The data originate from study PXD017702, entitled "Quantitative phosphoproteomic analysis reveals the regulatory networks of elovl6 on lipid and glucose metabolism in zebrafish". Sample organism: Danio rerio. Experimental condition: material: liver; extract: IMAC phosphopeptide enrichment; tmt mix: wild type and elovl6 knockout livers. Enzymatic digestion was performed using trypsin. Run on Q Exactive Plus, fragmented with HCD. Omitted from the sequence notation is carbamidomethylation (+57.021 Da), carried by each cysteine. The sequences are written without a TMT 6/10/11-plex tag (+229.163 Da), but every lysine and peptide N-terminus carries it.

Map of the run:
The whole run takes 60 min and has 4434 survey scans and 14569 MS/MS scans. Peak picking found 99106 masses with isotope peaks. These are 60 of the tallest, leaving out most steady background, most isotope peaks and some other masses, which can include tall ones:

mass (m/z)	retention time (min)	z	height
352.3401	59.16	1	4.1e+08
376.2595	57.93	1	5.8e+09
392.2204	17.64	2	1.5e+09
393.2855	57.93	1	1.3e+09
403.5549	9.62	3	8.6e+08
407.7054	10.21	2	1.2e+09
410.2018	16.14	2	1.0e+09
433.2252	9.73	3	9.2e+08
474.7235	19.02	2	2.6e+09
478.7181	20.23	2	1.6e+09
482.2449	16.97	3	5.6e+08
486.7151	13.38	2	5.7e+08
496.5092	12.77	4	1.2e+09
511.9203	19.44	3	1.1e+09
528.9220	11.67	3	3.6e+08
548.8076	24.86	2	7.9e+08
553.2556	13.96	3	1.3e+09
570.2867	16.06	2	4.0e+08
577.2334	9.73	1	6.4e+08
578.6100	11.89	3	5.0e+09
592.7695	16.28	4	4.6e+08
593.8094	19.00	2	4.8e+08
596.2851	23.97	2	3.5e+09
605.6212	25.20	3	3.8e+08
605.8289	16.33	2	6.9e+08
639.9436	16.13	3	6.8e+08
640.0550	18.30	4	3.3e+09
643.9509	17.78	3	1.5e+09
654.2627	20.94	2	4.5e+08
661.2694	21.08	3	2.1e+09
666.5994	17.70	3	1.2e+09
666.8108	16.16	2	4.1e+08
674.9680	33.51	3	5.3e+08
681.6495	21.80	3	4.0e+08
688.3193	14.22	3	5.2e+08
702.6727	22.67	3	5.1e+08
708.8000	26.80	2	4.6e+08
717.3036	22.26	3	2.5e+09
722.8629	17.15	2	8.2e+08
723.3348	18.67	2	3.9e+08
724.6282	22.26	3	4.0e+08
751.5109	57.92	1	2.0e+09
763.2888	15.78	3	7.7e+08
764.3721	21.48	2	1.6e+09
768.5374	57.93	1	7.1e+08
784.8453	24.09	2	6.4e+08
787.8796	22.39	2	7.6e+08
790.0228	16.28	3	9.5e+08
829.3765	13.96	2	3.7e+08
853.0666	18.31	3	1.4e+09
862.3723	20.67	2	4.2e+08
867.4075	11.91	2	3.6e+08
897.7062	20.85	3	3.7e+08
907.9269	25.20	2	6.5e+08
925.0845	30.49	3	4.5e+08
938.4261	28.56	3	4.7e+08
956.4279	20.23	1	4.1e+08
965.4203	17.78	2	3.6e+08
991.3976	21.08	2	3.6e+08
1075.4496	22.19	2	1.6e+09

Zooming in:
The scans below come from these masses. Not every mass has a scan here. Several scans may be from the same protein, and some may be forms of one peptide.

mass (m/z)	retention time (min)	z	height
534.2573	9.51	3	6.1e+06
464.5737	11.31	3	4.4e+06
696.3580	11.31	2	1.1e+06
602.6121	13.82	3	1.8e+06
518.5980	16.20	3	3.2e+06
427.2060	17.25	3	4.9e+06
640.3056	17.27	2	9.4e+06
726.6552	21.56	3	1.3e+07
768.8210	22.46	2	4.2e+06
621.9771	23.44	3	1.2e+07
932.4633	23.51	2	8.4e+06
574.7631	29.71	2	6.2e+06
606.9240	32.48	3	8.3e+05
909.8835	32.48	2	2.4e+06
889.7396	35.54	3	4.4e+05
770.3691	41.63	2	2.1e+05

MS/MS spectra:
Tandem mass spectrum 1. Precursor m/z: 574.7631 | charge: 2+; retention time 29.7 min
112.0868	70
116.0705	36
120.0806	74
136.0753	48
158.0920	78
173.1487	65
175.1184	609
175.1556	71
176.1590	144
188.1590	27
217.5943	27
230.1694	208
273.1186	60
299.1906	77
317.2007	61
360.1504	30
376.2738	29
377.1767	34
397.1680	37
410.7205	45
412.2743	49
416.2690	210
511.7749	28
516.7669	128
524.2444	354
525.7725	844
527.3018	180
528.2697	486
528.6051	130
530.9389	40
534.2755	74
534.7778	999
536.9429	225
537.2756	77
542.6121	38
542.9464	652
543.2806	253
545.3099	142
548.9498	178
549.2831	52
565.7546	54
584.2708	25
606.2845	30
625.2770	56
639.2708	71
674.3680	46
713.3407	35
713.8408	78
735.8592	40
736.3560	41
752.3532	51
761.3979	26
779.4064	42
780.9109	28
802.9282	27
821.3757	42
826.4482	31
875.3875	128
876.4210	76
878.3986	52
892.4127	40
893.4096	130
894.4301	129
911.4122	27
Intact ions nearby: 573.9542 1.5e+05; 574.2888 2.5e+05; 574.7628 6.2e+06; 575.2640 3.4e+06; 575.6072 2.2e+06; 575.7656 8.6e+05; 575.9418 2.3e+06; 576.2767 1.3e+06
Rank 1: S[Phospho]LDFSDR [confident, 99%]
Protein: Dynactin subunit 2 (dctn2, Q7T3H1)
Annotated peaks: [(112.0868, "Imm-R-NH3"), (120.0806, "Imm-F"), (158.0920, "y1-NH3"), (175.1184, "y1"), (230.1694, "cleaved tag"), (273.1186, "y2-NH3"), (360.1504, "y3-NH3"), (377.1767, "y3"), (397.1680, "b1"), (412.2743, "b2-H3PO4"), (524.2444, "y4"), (525.7725, "precursor-H3PO4++"), (527.3018, "b3-H3PO4"), (565.7546, "precursor-H2O++"), (625.2770, "b3"), (639.2708, "y5"), (674.3680, "b4-H3PO4"), (752.3532, "y6"), (761.3979, "b5-H3PO4"), (876.4210, "b6-H3PO4")]

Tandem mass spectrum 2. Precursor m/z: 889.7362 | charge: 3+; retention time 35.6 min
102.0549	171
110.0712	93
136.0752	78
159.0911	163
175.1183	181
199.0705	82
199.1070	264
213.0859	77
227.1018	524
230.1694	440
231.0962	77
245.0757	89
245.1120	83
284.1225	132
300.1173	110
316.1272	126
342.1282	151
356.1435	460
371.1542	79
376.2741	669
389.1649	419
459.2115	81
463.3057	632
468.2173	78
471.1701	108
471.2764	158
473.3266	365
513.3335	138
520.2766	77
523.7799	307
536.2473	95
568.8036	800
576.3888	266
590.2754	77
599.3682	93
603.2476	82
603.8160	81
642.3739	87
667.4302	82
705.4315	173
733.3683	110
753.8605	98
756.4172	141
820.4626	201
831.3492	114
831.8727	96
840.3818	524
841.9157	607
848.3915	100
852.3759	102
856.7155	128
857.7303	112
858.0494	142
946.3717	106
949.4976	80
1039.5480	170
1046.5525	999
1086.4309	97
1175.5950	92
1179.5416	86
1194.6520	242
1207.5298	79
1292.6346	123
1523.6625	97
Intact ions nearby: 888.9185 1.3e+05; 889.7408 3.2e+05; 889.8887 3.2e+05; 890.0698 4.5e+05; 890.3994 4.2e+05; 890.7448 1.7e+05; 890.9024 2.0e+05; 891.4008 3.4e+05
Rank 1: SAT[Phospho]FDN[Deamidated]SATESAEPEDELSK [probable, 90%]
Protein: Uncharacterized protein fam83ha (fam83ha, A0AC58H322)
Annotated peaks: [(102.0549, "Imm-E"), (230.1694, "cleaved tag"), (342.1282, "internal PED"), (356.1435, "internal EPE"), (376.2741, "y1"), (389.1649, "internal SATE"), (463.3057, "y2"), (471.1701, "internal EPED"), (471.2764, "b3-H3PO4"), (523.7799, "y7++"), (576.3888, "y3"), (705.4315, "y4"), (733.3683, "b5-H3PO4"), (820.4626, "y5"), (831.3492, "b5"), (848.3915, "b6-H3PO4"), (946.3717, "b6"), (949.4976, "y6"), (1046.5525, "y7"), (1086.4309, "b8-H2O"), (1175.5950, "y8"), (1523.6625, "b13-H3PO4")]

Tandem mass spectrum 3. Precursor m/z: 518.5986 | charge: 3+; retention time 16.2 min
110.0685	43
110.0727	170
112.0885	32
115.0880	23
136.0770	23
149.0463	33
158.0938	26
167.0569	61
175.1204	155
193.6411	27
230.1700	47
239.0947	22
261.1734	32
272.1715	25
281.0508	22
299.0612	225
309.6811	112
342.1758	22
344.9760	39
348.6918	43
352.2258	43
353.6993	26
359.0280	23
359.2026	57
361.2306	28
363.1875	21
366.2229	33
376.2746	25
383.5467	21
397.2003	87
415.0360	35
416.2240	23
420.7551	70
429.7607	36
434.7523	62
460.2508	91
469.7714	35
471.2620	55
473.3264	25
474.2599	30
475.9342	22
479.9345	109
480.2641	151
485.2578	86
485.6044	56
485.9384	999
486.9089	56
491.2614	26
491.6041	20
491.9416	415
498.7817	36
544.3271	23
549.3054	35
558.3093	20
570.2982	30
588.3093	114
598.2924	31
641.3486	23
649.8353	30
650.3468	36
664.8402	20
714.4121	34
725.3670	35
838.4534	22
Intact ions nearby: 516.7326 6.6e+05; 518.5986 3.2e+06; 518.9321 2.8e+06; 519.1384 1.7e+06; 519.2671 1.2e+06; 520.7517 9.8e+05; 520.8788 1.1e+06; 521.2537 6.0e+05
Rank 1: RYS[Phospho]LHQTPSR [confident, 99%]
Protein: E3 ubiquitin-protein ligase (si:dkey-3h3.3, A2BGH5)
Annotated peaks: [(110.0727, "Imm-H"), (136.0770, "Imm-Y"), (158.0938, "y1-NH3"), (175.1204, "y1"), (193.6411, "b1++"), (230.1700, "cleaved tag"), (309.6811, "b3-H3PO4++"), (342.1758, "y3-NH3"), (359.2026, "y3"), (363.1875, "y6++"), (366.2229, "b4-H3PO4++"), (434.7523, "b5-H3PO4++"), (460.2508, "y4"), (485.9384, "precursor-H3PO4+++"), (498.7817, "b6-H3PO4++"), (549.3054, "b7-H3PO4++"), (570.2982, "y5-H2O"), (588.3093, "y5"), (598.2924, "b7++"), (641.3486, "b9-H3PO4++"), (725.3670, "y6"), (838.4534, "y7")]

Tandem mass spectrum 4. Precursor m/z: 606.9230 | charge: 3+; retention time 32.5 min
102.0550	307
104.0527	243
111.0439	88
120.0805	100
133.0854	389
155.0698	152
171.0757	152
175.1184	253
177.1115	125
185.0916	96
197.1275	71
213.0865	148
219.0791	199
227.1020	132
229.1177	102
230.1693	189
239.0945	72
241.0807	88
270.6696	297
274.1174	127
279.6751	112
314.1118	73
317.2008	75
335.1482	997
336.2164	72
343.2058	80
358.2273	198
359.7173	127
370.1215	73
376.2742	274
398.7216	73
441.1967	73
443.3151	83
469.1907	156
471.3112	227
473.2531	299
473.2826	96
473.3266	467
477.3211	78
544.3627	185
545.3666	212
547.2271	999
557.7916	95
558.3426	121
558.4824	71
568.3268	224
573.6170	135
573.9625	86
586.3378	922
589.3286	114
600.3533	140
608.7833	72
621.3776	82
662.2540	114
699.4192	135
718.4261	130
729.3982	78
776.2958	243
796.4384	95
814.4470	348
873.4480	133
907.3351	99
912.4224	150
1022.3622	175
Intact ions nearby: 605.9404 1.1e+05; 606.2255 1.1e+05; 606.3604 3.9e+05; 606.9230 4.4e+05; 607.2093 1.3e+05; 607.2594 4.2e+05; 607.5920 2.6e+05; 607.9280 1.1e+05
Rank 1: SSS[Phospho]LIDMNDPDCR [likely, 65%] / SS[Phospho]SLIDMNDPDCR [unlikely, 35%]
The fragments leave the site open.
Protein: Uncharacterized protein fam83ha (fam83ha, A0AC58H322)
Annotated peaks, assuming the first: [(104.0527, "Imm-M"), (175.1184, "y1"), (185.0916, "internal DP-CO"), (213.0865, "internal DP"), (229.1177, "internal ID"), (230.1693, "cleaved tag"), (274.1174, "y4++"), (317.2008, "b1"), (335.1482, "y2"), (473.2531, "b3-H3PO4"), (547.2271, "y4"), (586.3378, "b4-H3PO4"), (662.2540, "y5"), (699.4192, "b5-H3PO4"), (776.2958, "y6"), (814.4470, "b6-H3PO4"), (907.3351, "y7"), (912.4224, "b6"), (1022.3622, "y8")]

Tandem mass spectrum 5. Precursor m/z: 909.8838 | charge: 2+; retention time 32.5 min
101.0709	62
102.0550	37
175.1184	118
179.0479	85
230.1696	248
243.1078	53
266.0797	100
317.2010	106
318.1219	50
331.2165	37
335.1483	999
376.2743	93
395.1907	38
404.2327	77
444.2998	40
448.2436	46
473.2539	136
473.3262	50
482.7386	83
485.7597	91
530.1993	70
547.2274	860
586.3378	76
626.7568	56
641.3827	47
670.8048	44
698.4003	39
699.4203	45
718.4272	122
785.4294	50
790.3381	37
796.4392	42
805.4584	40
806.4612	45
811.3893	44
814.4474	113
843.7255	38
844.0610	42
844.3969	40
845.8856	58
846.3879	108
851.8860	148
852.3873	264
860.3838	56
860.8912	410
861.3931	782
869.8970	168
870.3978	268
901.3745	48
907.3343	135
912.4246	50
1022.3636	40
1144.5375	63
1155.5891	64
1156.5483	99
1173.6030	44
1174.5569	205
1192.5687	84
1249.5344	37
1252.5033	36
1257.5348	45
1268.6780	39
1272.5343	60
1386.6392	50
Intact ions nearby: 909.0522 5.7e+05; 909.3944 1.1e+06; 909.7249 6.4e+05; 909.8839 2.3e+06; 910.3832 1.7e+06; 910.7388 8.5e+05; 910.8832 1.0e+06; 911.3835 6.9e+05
Rank 1: SSS[Phospho]LIDMNDPDCR [confident, 98%]
Protein: Uncharacterized protein fam83ha (fam83ha, A0AC58H322)
Annotated peaks: [(175.1184, "y1"), (230.1696, "cleaved tag"), (317.2010, "b1"), (318.1219, "y2-NH3"), (335.1483, "y2"), (404.2327, "b2"), (473.2539, "b3-H3PO4"), (530.1993, "y4-NH3"), (547.2274, "y4"), (586.3378, "b4-H3PO4"), (699.4203, "b5-H3PO4"), (814.4474, "b6-H3PO4"), (860.8912, "precursor-H3PO4++"), (861.3931, "precursor-H3PO4++ 13C"), (901.3745, "precursor-NH3++"), (907.3343, "y7"), (912.4246, "b6"), (1022.3636, "y8"), (1174.5569, "b9-H3PO4"), (1272.5343, "b9"), (1386.6392, "b11-H3PO4")]

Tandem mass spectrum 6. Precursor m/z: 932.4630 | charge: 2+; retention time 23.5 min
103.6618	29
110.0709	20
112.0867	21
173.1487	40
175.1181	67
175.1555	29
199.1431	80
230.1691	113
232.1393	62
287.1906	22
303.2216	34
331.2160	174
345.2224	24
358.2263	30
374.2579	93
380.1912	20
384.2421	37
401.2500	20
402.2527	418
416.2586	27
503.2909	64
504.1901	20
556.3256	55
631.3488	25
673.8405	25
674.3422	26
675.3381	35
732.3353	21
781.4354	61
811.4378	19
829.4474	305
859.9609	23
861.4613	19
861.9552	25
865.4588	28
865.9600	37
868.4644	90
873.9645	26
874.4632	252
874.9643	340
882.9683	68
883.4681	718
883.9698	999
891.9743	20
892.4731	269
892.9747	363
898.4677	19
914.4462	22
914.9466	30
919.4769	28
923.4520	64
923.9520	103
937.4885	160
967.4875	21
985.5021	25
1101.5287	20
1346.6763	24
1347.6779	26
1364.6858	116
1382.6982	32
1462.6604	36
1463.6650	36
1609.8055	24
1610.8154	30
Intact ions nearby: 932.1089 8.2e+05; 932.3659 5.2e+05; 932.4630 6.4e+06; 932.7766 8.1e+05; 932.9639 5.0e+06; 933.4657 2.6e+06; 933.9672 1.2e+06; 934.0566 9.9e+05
Rank 1: TAPGPQSS[Phospho]PTQSALGR [confident, 99%]
Protein: WD repeat-containing protein 91 (wdr91, Q6TEN6)
Annotated peaks: [(112.0867, "Imm-R-NH3"), (175.1181, "y1"), (230.1691, "cleaved tag"), (232.1393, "y2"), (303.2216, "a1"), (331.2160, "b1"), (345.2224, "y3"), (374.2579, "a2"), (380.1912, "internal PGPQ"), (384.2421, "b2-H2O"), (402.2527, "b2"), (416.2586, "y4"), (503.2909, "y5"), (556.3256, "b4"), (631.3488, "y6"), (781.4354, "b6"), (811.4378, "y8-H2O"), (829.4474, "y8"), (868.4644, "b7"), (883.4681, "precursor-H3PO4++"), (883.9698, "precursor-H3PO4++ 13C"), (898.4677, "y9-H3PO4"), (923.4520, "precursor-H2O++"), (923.9520, "precursor-NH3++"), (937.4885, "b8-H3PO4"), (985.5021, "y10-H3PO4"), (1364.6858, "y14-H3PO4"), (1462.6604, "y14"), (1463.6650, "y14 13C")]

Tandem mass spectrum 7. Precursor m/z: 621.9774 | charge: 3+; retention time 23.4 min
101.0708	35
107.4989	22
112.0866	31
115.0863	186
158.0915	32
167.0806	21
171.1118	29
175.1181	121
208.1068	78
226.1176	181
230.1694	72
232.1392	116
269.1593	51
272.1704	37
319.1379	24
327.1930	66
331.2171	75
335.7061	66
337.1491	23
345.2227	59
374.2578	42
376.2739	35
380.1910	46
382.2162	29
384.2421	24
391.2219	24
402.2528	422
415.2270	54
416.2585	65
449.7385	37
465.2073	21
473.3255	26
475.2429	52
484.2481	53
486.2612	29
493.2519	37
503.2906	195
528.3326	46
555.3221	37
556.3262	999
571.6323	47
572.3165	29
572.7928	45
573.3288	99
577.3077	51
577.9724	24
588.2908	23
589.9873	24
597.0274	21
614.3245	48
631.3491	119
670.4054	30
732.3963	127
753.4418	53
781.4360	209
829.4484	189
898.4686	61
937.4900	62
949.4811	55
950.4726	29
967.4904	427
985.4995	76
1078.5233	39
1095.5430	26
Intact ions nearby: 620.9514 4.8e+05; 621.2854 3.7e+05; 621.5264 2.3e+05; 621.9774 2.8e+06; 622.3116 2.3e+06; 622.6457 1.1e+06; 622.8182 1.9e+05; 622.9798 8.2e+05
Same neutral mass as scan 6, at another charge and at about the same time. Shared peaks include that scan's b6, y1, y2, y3, y4, y5, y6 and y8.
Rank 1: TAPGPQSS[Phospho]PTQSALGR [confident, 98%]
Protein: WD repeat-containing protein 91 (wdr91, Q6TEN6)
Annotated peaks: [(101.0708, "Imm-Q"), (112.0866, "Imm-R-NH3"), (158.0915, "y1-NH3"), (171.1118, "internal LG"), (175.1181, "y1"), (226.1176, "internal PQ"), (230.1694, "cleaved tag"), (232.1392, "y2"), (331.2171, "b1"), (345.2227, "y3"), (374.2578, "a2"), (380.1910, "internal PGPQ"), (384.2421, "b2-H2O"), (402.2528, "b2"), (415.2270, "y8++"), (416.2585, "y4"), (449.7385, "y9-H3PO4++"), (486.2612, "y5-NH3"), (493.2519, "y10-H3PO4++"), (503.2906, "y5"), (528.3326, "a4"), (556.3262, "b4"), (614.3245, "y6-NH3"), (631.3491, "y6"), (732.3963, "y7"), (753.4418, "a6"), (781.4360, "b6"), (829.4484, "y8"), (898.4686, "y9-H3PO4"), (937.4900, "b8-H3PO4"), (985.4995, "y10-H3PO4")]

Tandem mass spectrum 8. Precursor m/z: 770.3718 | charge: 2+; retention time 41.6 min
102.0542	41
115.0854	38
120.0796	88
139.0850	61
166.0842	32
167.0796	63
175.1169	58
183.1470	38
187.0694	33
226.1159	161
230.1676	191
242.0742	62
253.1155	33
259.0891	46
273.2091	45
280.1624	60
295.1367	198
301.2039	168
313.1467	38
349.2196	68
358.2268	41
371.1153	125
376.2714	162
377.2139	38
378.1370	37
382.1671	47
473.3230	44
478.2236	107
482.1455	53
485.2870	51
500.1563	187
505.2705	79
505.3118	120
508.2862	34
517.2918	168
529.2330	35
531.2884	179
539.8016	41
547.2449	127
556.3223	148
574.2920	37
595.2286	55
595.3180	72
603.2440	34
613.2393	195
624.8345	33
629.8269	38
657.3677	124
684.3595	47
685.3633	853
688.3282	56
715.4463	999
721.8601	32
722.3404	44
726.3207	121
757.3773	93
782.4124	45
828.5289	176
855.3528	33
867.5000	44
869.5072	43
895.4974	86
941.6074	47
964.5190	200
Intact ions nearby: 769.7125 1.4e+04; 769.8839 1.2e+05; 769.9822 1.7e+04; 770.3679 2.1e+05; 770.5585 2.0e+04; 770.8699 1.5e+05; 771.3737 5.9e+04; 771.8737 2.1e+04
Rank 1: APSAEPLS[Phospho]PQSF [confident, 99%]
Protein: 5'-3' exoribonuclease 1 (xrn1, F1Q4U5)
Annotated peaks: [(102.0542, "Imm-E"), (120.0796, "Imm-F"), (166.0842, "y1"), (230.1676, "cleaved tag"), (253.1155, "y2"), (273.2091, "a1"), (295.1367, "internal PQS-H2O"), (301.2039, "b1"), (313.1467, "internal PQS"), (378.1370, "internal PLS[Phospho]"), (478.2236, "y4"), (485.2870, "b3"), (547.2449, "y5-H3PO4"), (556.3223, "b4"), (603.2440, "internal PLS[Phospho]PQ"), (657.3677, "a5"), (685.3633, "b5"), (757.3773, "y7-H3PO4"), (782.4124, "b6"), (855.3528, "y7"), (867.5000, "a7"), (895.4974, "b7"), (964.5190, "b8-H3PO4")]

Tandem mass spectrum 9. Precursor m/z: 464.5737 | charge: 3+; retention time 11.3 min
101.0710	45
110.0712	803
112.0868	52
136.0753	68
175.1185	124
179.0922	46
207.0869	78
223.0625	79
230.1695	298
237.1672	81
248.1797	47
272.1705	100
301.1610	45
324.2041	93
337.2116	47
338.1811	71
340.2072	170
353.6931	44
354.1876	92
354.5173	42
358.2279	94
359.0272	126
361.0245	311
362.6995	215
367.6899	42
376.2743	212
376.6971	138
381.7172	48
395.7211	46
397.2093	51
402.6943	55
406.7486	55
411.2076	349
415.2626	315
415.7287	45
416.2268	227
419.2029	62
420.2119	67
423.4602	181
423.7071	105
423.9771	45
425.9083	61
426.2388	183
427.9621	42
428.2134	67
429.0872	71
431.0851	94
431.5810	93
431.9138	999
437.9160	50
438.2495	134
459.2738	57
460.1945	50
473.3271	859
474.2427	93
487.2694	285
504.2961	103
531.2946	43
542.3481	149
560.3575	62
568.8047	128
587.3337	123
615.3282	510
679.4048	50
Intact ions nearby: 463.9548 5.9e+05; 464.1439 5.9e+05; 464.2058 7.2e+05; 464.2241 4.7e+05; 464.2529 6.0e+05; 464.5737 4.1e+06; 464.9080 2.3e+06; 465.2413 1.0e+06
Rank 1: QEQHS[Phospho]PK [confident, 99%]
Protein: Nuclear receptor coactivator 3 (ncoa3, A0A8M9QDK0)
Annotated peaks: [(101.0710, "Imm-Q"), (110.0712, "Imm-H"), (230.1695, "cleaved tag"), (237.1672, "y2++"), (340.2072, "y4-H3PO4++"), (358.2279, "b1"), (367.6899, "b4-H2O++"), (376.2743, "y1"), (376.6971, "b4++"), (411.2076, "b5-H3PO4++"), (431.9138, "precursor-H3PO4+++"), (459.2738, "a2"), (460.1945, "b5++"), (473.3271, "y2"), (487.2694, "b2"), (542.3481, "y3-H3PO4"), (587.3337, "a3"), (615.3282, "b3"), (679.4048, "y4-H3PO4")]

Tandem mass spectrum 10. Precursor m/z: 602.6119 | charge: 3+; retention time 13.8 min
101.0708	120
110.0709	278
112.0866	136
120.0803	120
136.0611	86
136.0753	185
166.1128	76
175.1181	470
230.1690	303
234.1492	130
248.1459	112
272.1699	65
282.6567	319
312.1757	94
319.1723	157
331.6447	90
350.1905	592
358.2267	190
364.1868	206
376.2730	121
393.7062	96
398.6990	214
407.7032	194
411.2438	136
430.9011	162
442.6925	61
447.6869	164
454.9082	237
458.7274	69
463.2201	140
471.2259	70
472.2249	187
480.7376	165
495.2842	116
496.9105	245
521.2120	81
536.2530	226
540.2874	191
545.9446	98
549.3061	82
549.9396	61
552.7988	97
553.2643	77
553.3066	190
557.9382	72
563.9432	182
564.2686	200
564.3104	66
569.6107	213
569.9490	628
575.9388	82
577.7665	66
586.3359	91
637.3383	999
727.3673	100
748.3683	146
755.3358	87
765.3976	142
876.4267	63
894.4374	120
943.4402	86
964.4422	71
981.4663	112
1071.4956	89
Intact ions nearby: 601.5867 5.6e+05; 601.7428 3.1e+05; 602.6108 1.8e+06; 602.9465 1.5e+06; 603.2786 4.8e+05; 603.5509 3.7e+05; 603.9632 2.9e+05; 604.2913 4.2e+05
Rank 1: QHS[Phospho]YSEQPEVHR [confident, 99%]
Protein: Sema domain, transmembrane domain (TM), and cytoplasmic domain, (Semaphorin) 6C isoform X1 (sema6cb, A0AC58HGM6)
Annotated peaks: [(101.0708, "Imm-Q"), (110.0709, "Imm-H"), (112.0866, "Imm-R-NH3"), (136.0753, "Imm-Y"), (175.1181, "y1"), (230.1690, "cleaved tag"), (248.1459, "b2++"), (282.6567, "b3-H3PO4++"), (312.1757, "y2"), (319.1723, "y5++"), (331.6447, "b3++"), (358.2267, "b1"), (364.1868, "b4-H3PO4++"), (407.7032, "b5-H3PO4++"), (411.2438, "y3"), (447.6869, "b5-H2O++"), (472.2249, "b6-H3PO4++"), (495.2842, "b2"), (521.2120, "b6++"), (536.2530, "b7-H3PO4++"), (540.2874, "y4"), (564.3104, "b3-H3PO4"), (569.9490, "precursor-H3PO4+++"), (637.3383, "y5"), (727.3673, "b4-H3PO4"), (748.3683, "y6-NH3"), (765.3976, "y6"), (876.4267, "y7-H2O"), (894.4374, "y7"), (943.4402, "b6-H3PO4"), (964.4422, "y8-NH3"), (981.4663, "y8"), (1071.4956, "b7-H3PO4")]

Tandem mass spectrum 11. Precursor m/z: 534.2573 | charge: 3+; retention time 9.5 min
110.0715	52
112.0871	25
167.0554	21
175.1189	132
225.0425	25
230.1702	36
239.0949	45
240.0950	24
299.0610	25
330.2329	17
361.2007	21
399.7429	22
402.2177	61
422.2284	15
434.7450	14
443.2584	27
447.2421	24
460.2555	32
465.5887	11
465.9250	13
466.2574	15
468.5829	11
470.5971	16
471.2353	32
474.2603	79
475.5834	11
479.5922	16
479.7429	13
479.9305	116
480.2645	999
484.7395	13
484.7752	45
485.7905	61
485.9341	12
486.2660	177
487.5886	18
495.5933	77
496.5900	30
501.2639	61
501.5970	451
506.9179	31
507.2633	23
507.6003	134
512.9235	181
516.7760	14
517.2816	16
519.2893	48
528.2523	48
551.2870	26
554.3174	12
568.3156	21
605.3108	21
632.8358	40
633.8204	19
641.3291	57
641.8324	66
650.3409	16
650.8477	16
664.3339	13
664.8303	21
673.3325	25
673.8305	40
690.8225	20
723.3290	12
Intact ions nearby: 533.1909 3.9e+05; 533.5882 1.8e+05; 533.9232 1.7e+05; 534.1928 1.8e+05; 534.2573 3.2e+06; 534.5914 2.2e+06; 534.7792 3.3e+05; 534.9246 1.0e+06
Rank 1: GDS[Phospho]M[Oxidation]SKHER [confident, 98%]
Protein: Endonuclease/exonuclease/phosphatase family domain-containing protein 1 (eepd1, Q6TEQ0)
Annotated peaks: [(110.0715, "Imm-H"), (112.0871, "Imm-R-NH3"), (175.1189, "y1"), (230.1702, "cleaved tag"), (399.7429, "y4++"), (402.2177, "b2"), (434.7450, "y5-NH3++"), (443.2584, "y5++"), (471.2353, "b3-H3PO4"), (484.7752, "y6-CH4SO++"), (501.5970, "precursor-H3PO4+++"), (512.9235, "precursor-CH4SO+++"), (516.7760, "y6++"), (517.2816, "y6++ 13C"), (528.2523, "precursor-H2O+++"), (551.2870, "y7-H3PO4++"), (664.8303, "b8-H3PO4++")]

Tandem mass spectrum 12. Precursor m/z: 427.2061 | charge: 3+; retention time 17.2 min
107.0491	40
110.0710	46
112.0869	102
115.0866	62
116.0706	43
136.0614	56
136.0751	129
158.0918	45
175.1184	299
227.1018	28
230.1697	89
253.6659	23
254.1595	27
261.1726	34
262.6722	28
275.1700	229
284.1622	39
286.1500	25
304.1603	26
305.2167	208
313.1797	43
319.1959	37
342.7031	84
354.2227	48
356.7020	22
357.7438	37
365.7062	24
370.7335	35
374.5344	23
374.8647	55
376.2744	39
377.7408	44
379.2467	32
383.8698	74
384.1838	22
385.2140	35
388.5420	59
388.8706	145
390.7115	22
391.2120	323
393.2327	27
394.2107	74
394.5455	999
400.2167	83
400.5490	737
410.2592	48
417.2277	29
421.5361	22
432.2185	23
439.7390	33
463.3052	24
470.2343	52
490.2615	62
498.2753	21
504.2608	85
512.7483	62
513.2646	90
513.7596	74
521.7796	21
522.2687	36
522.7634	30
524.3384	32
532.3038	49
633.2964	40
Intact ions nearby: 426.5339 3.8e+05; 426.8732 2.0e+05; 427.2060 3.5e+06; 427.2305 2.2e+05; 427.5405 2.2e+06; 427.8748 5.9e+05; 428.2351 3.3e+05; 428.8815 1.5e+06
Rank 1: YRYS[Phospho]PER [confident, 99%]
Protein: Pleckstrin homology domain-containing family G member 3 isoform X1 (si:ch73-212j7.3, A0A8M6YUC5)
Annotated peaks: [(112.0869, "Imm-R-NH3"), (136.0751, "Imm-Y"), (158.0918, "y1-NH3"), (175.1184, "y1"), (227.1018, "internal PE"), (230.1697, "cleaved tag"), (275.1700, "b2++"), (286.1500, "y2-H2O"), (304.1603, "y2"), (356.7020, "b3++"), (384.1838, "y3-NH3"), (391.2120, "b4-H3PO4++"), (393.2327, "b1"), (394.5455, "precursor-H3PO4+++"), (439.7390, "b5-H3PO4++"), (470.2343, "y4-H3PO4"), (504.2608, "b6-H3PO4++"), (532.3038, "b2-NH3"), (633.2964, "y5-H3PO4")]

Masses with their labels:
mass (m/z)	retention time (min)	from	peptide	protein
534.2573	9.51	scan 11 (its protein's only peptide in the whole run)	GDS[Phospho]M[Oxidation]SKHER	eepd1 (rests on one peptide)
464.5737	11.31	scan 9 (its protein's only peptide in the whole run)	QEQHS[Phospho]PK	ncoa3 (rests on one peptide)
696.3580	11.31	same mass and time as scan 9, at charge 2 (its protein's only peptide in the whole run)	QEQHS[Phospho]PK	ncoa3 (rests on one peptide)
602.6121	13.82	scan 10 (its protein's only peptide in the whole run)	QHS[Phospho]YSEQPEVHR	sema6cb (rests on one peptide)
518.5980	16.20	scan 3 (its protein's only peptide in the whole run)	RYS[Phospho]LHQTPSR	si:dkey-3h3.3 (rests on one peptide)
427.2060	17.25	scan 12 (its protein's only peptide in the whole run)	YRYS[Phospho]PER	si:ch73-212j7.3 (rests on one peptide)
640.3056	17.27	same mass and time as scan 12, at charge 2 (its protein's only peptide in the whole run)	YRYS[Phospho]PER	si:ch73-212j7.3 (rests on one peptide)
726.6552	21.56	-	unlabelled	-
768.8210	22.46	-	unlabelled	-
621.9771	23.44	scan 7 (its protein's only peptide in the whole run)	TAPGPQSS[Phospho]PTQSALGR	wdr91 (rests on one peptide)
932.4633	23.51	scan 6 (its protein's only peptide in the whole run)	TAPGPQSS[Phospho]PTQSALGR	wdr91 (rests on one peptide)
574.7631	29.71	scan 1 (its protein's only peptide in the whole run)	S[Phospho]LDFSDR	dctn2 (rests on one peptide)
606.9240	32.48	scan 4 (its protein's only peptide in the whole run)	SSS[Phospho]LIDMNDPDCR (site uncertain)	fam83ha (rests on one peptide)
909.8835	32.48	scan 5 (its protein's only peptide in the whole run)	SSS[Phospho]LIDMNDPDCR	fam83ha (rests on one peptide)
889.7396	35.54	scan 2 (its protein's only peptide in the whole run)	SAT[Phospho]FDN[Deamidated]SATESAEPEDELSK	fam83ha (rests on one peptide)
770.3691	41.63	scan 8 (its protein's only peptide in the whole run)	APSAEPLS[Phospho]PQSF	xrn1 (rests on one peptide)

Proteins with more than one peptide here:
- Scans 2, 4 and 5: 2 peptides of Uncharacterized protein fam83ha (fam83ha, A0AC58H322). These scans cover residues 742-761 and 811-823 of its 2317 residues.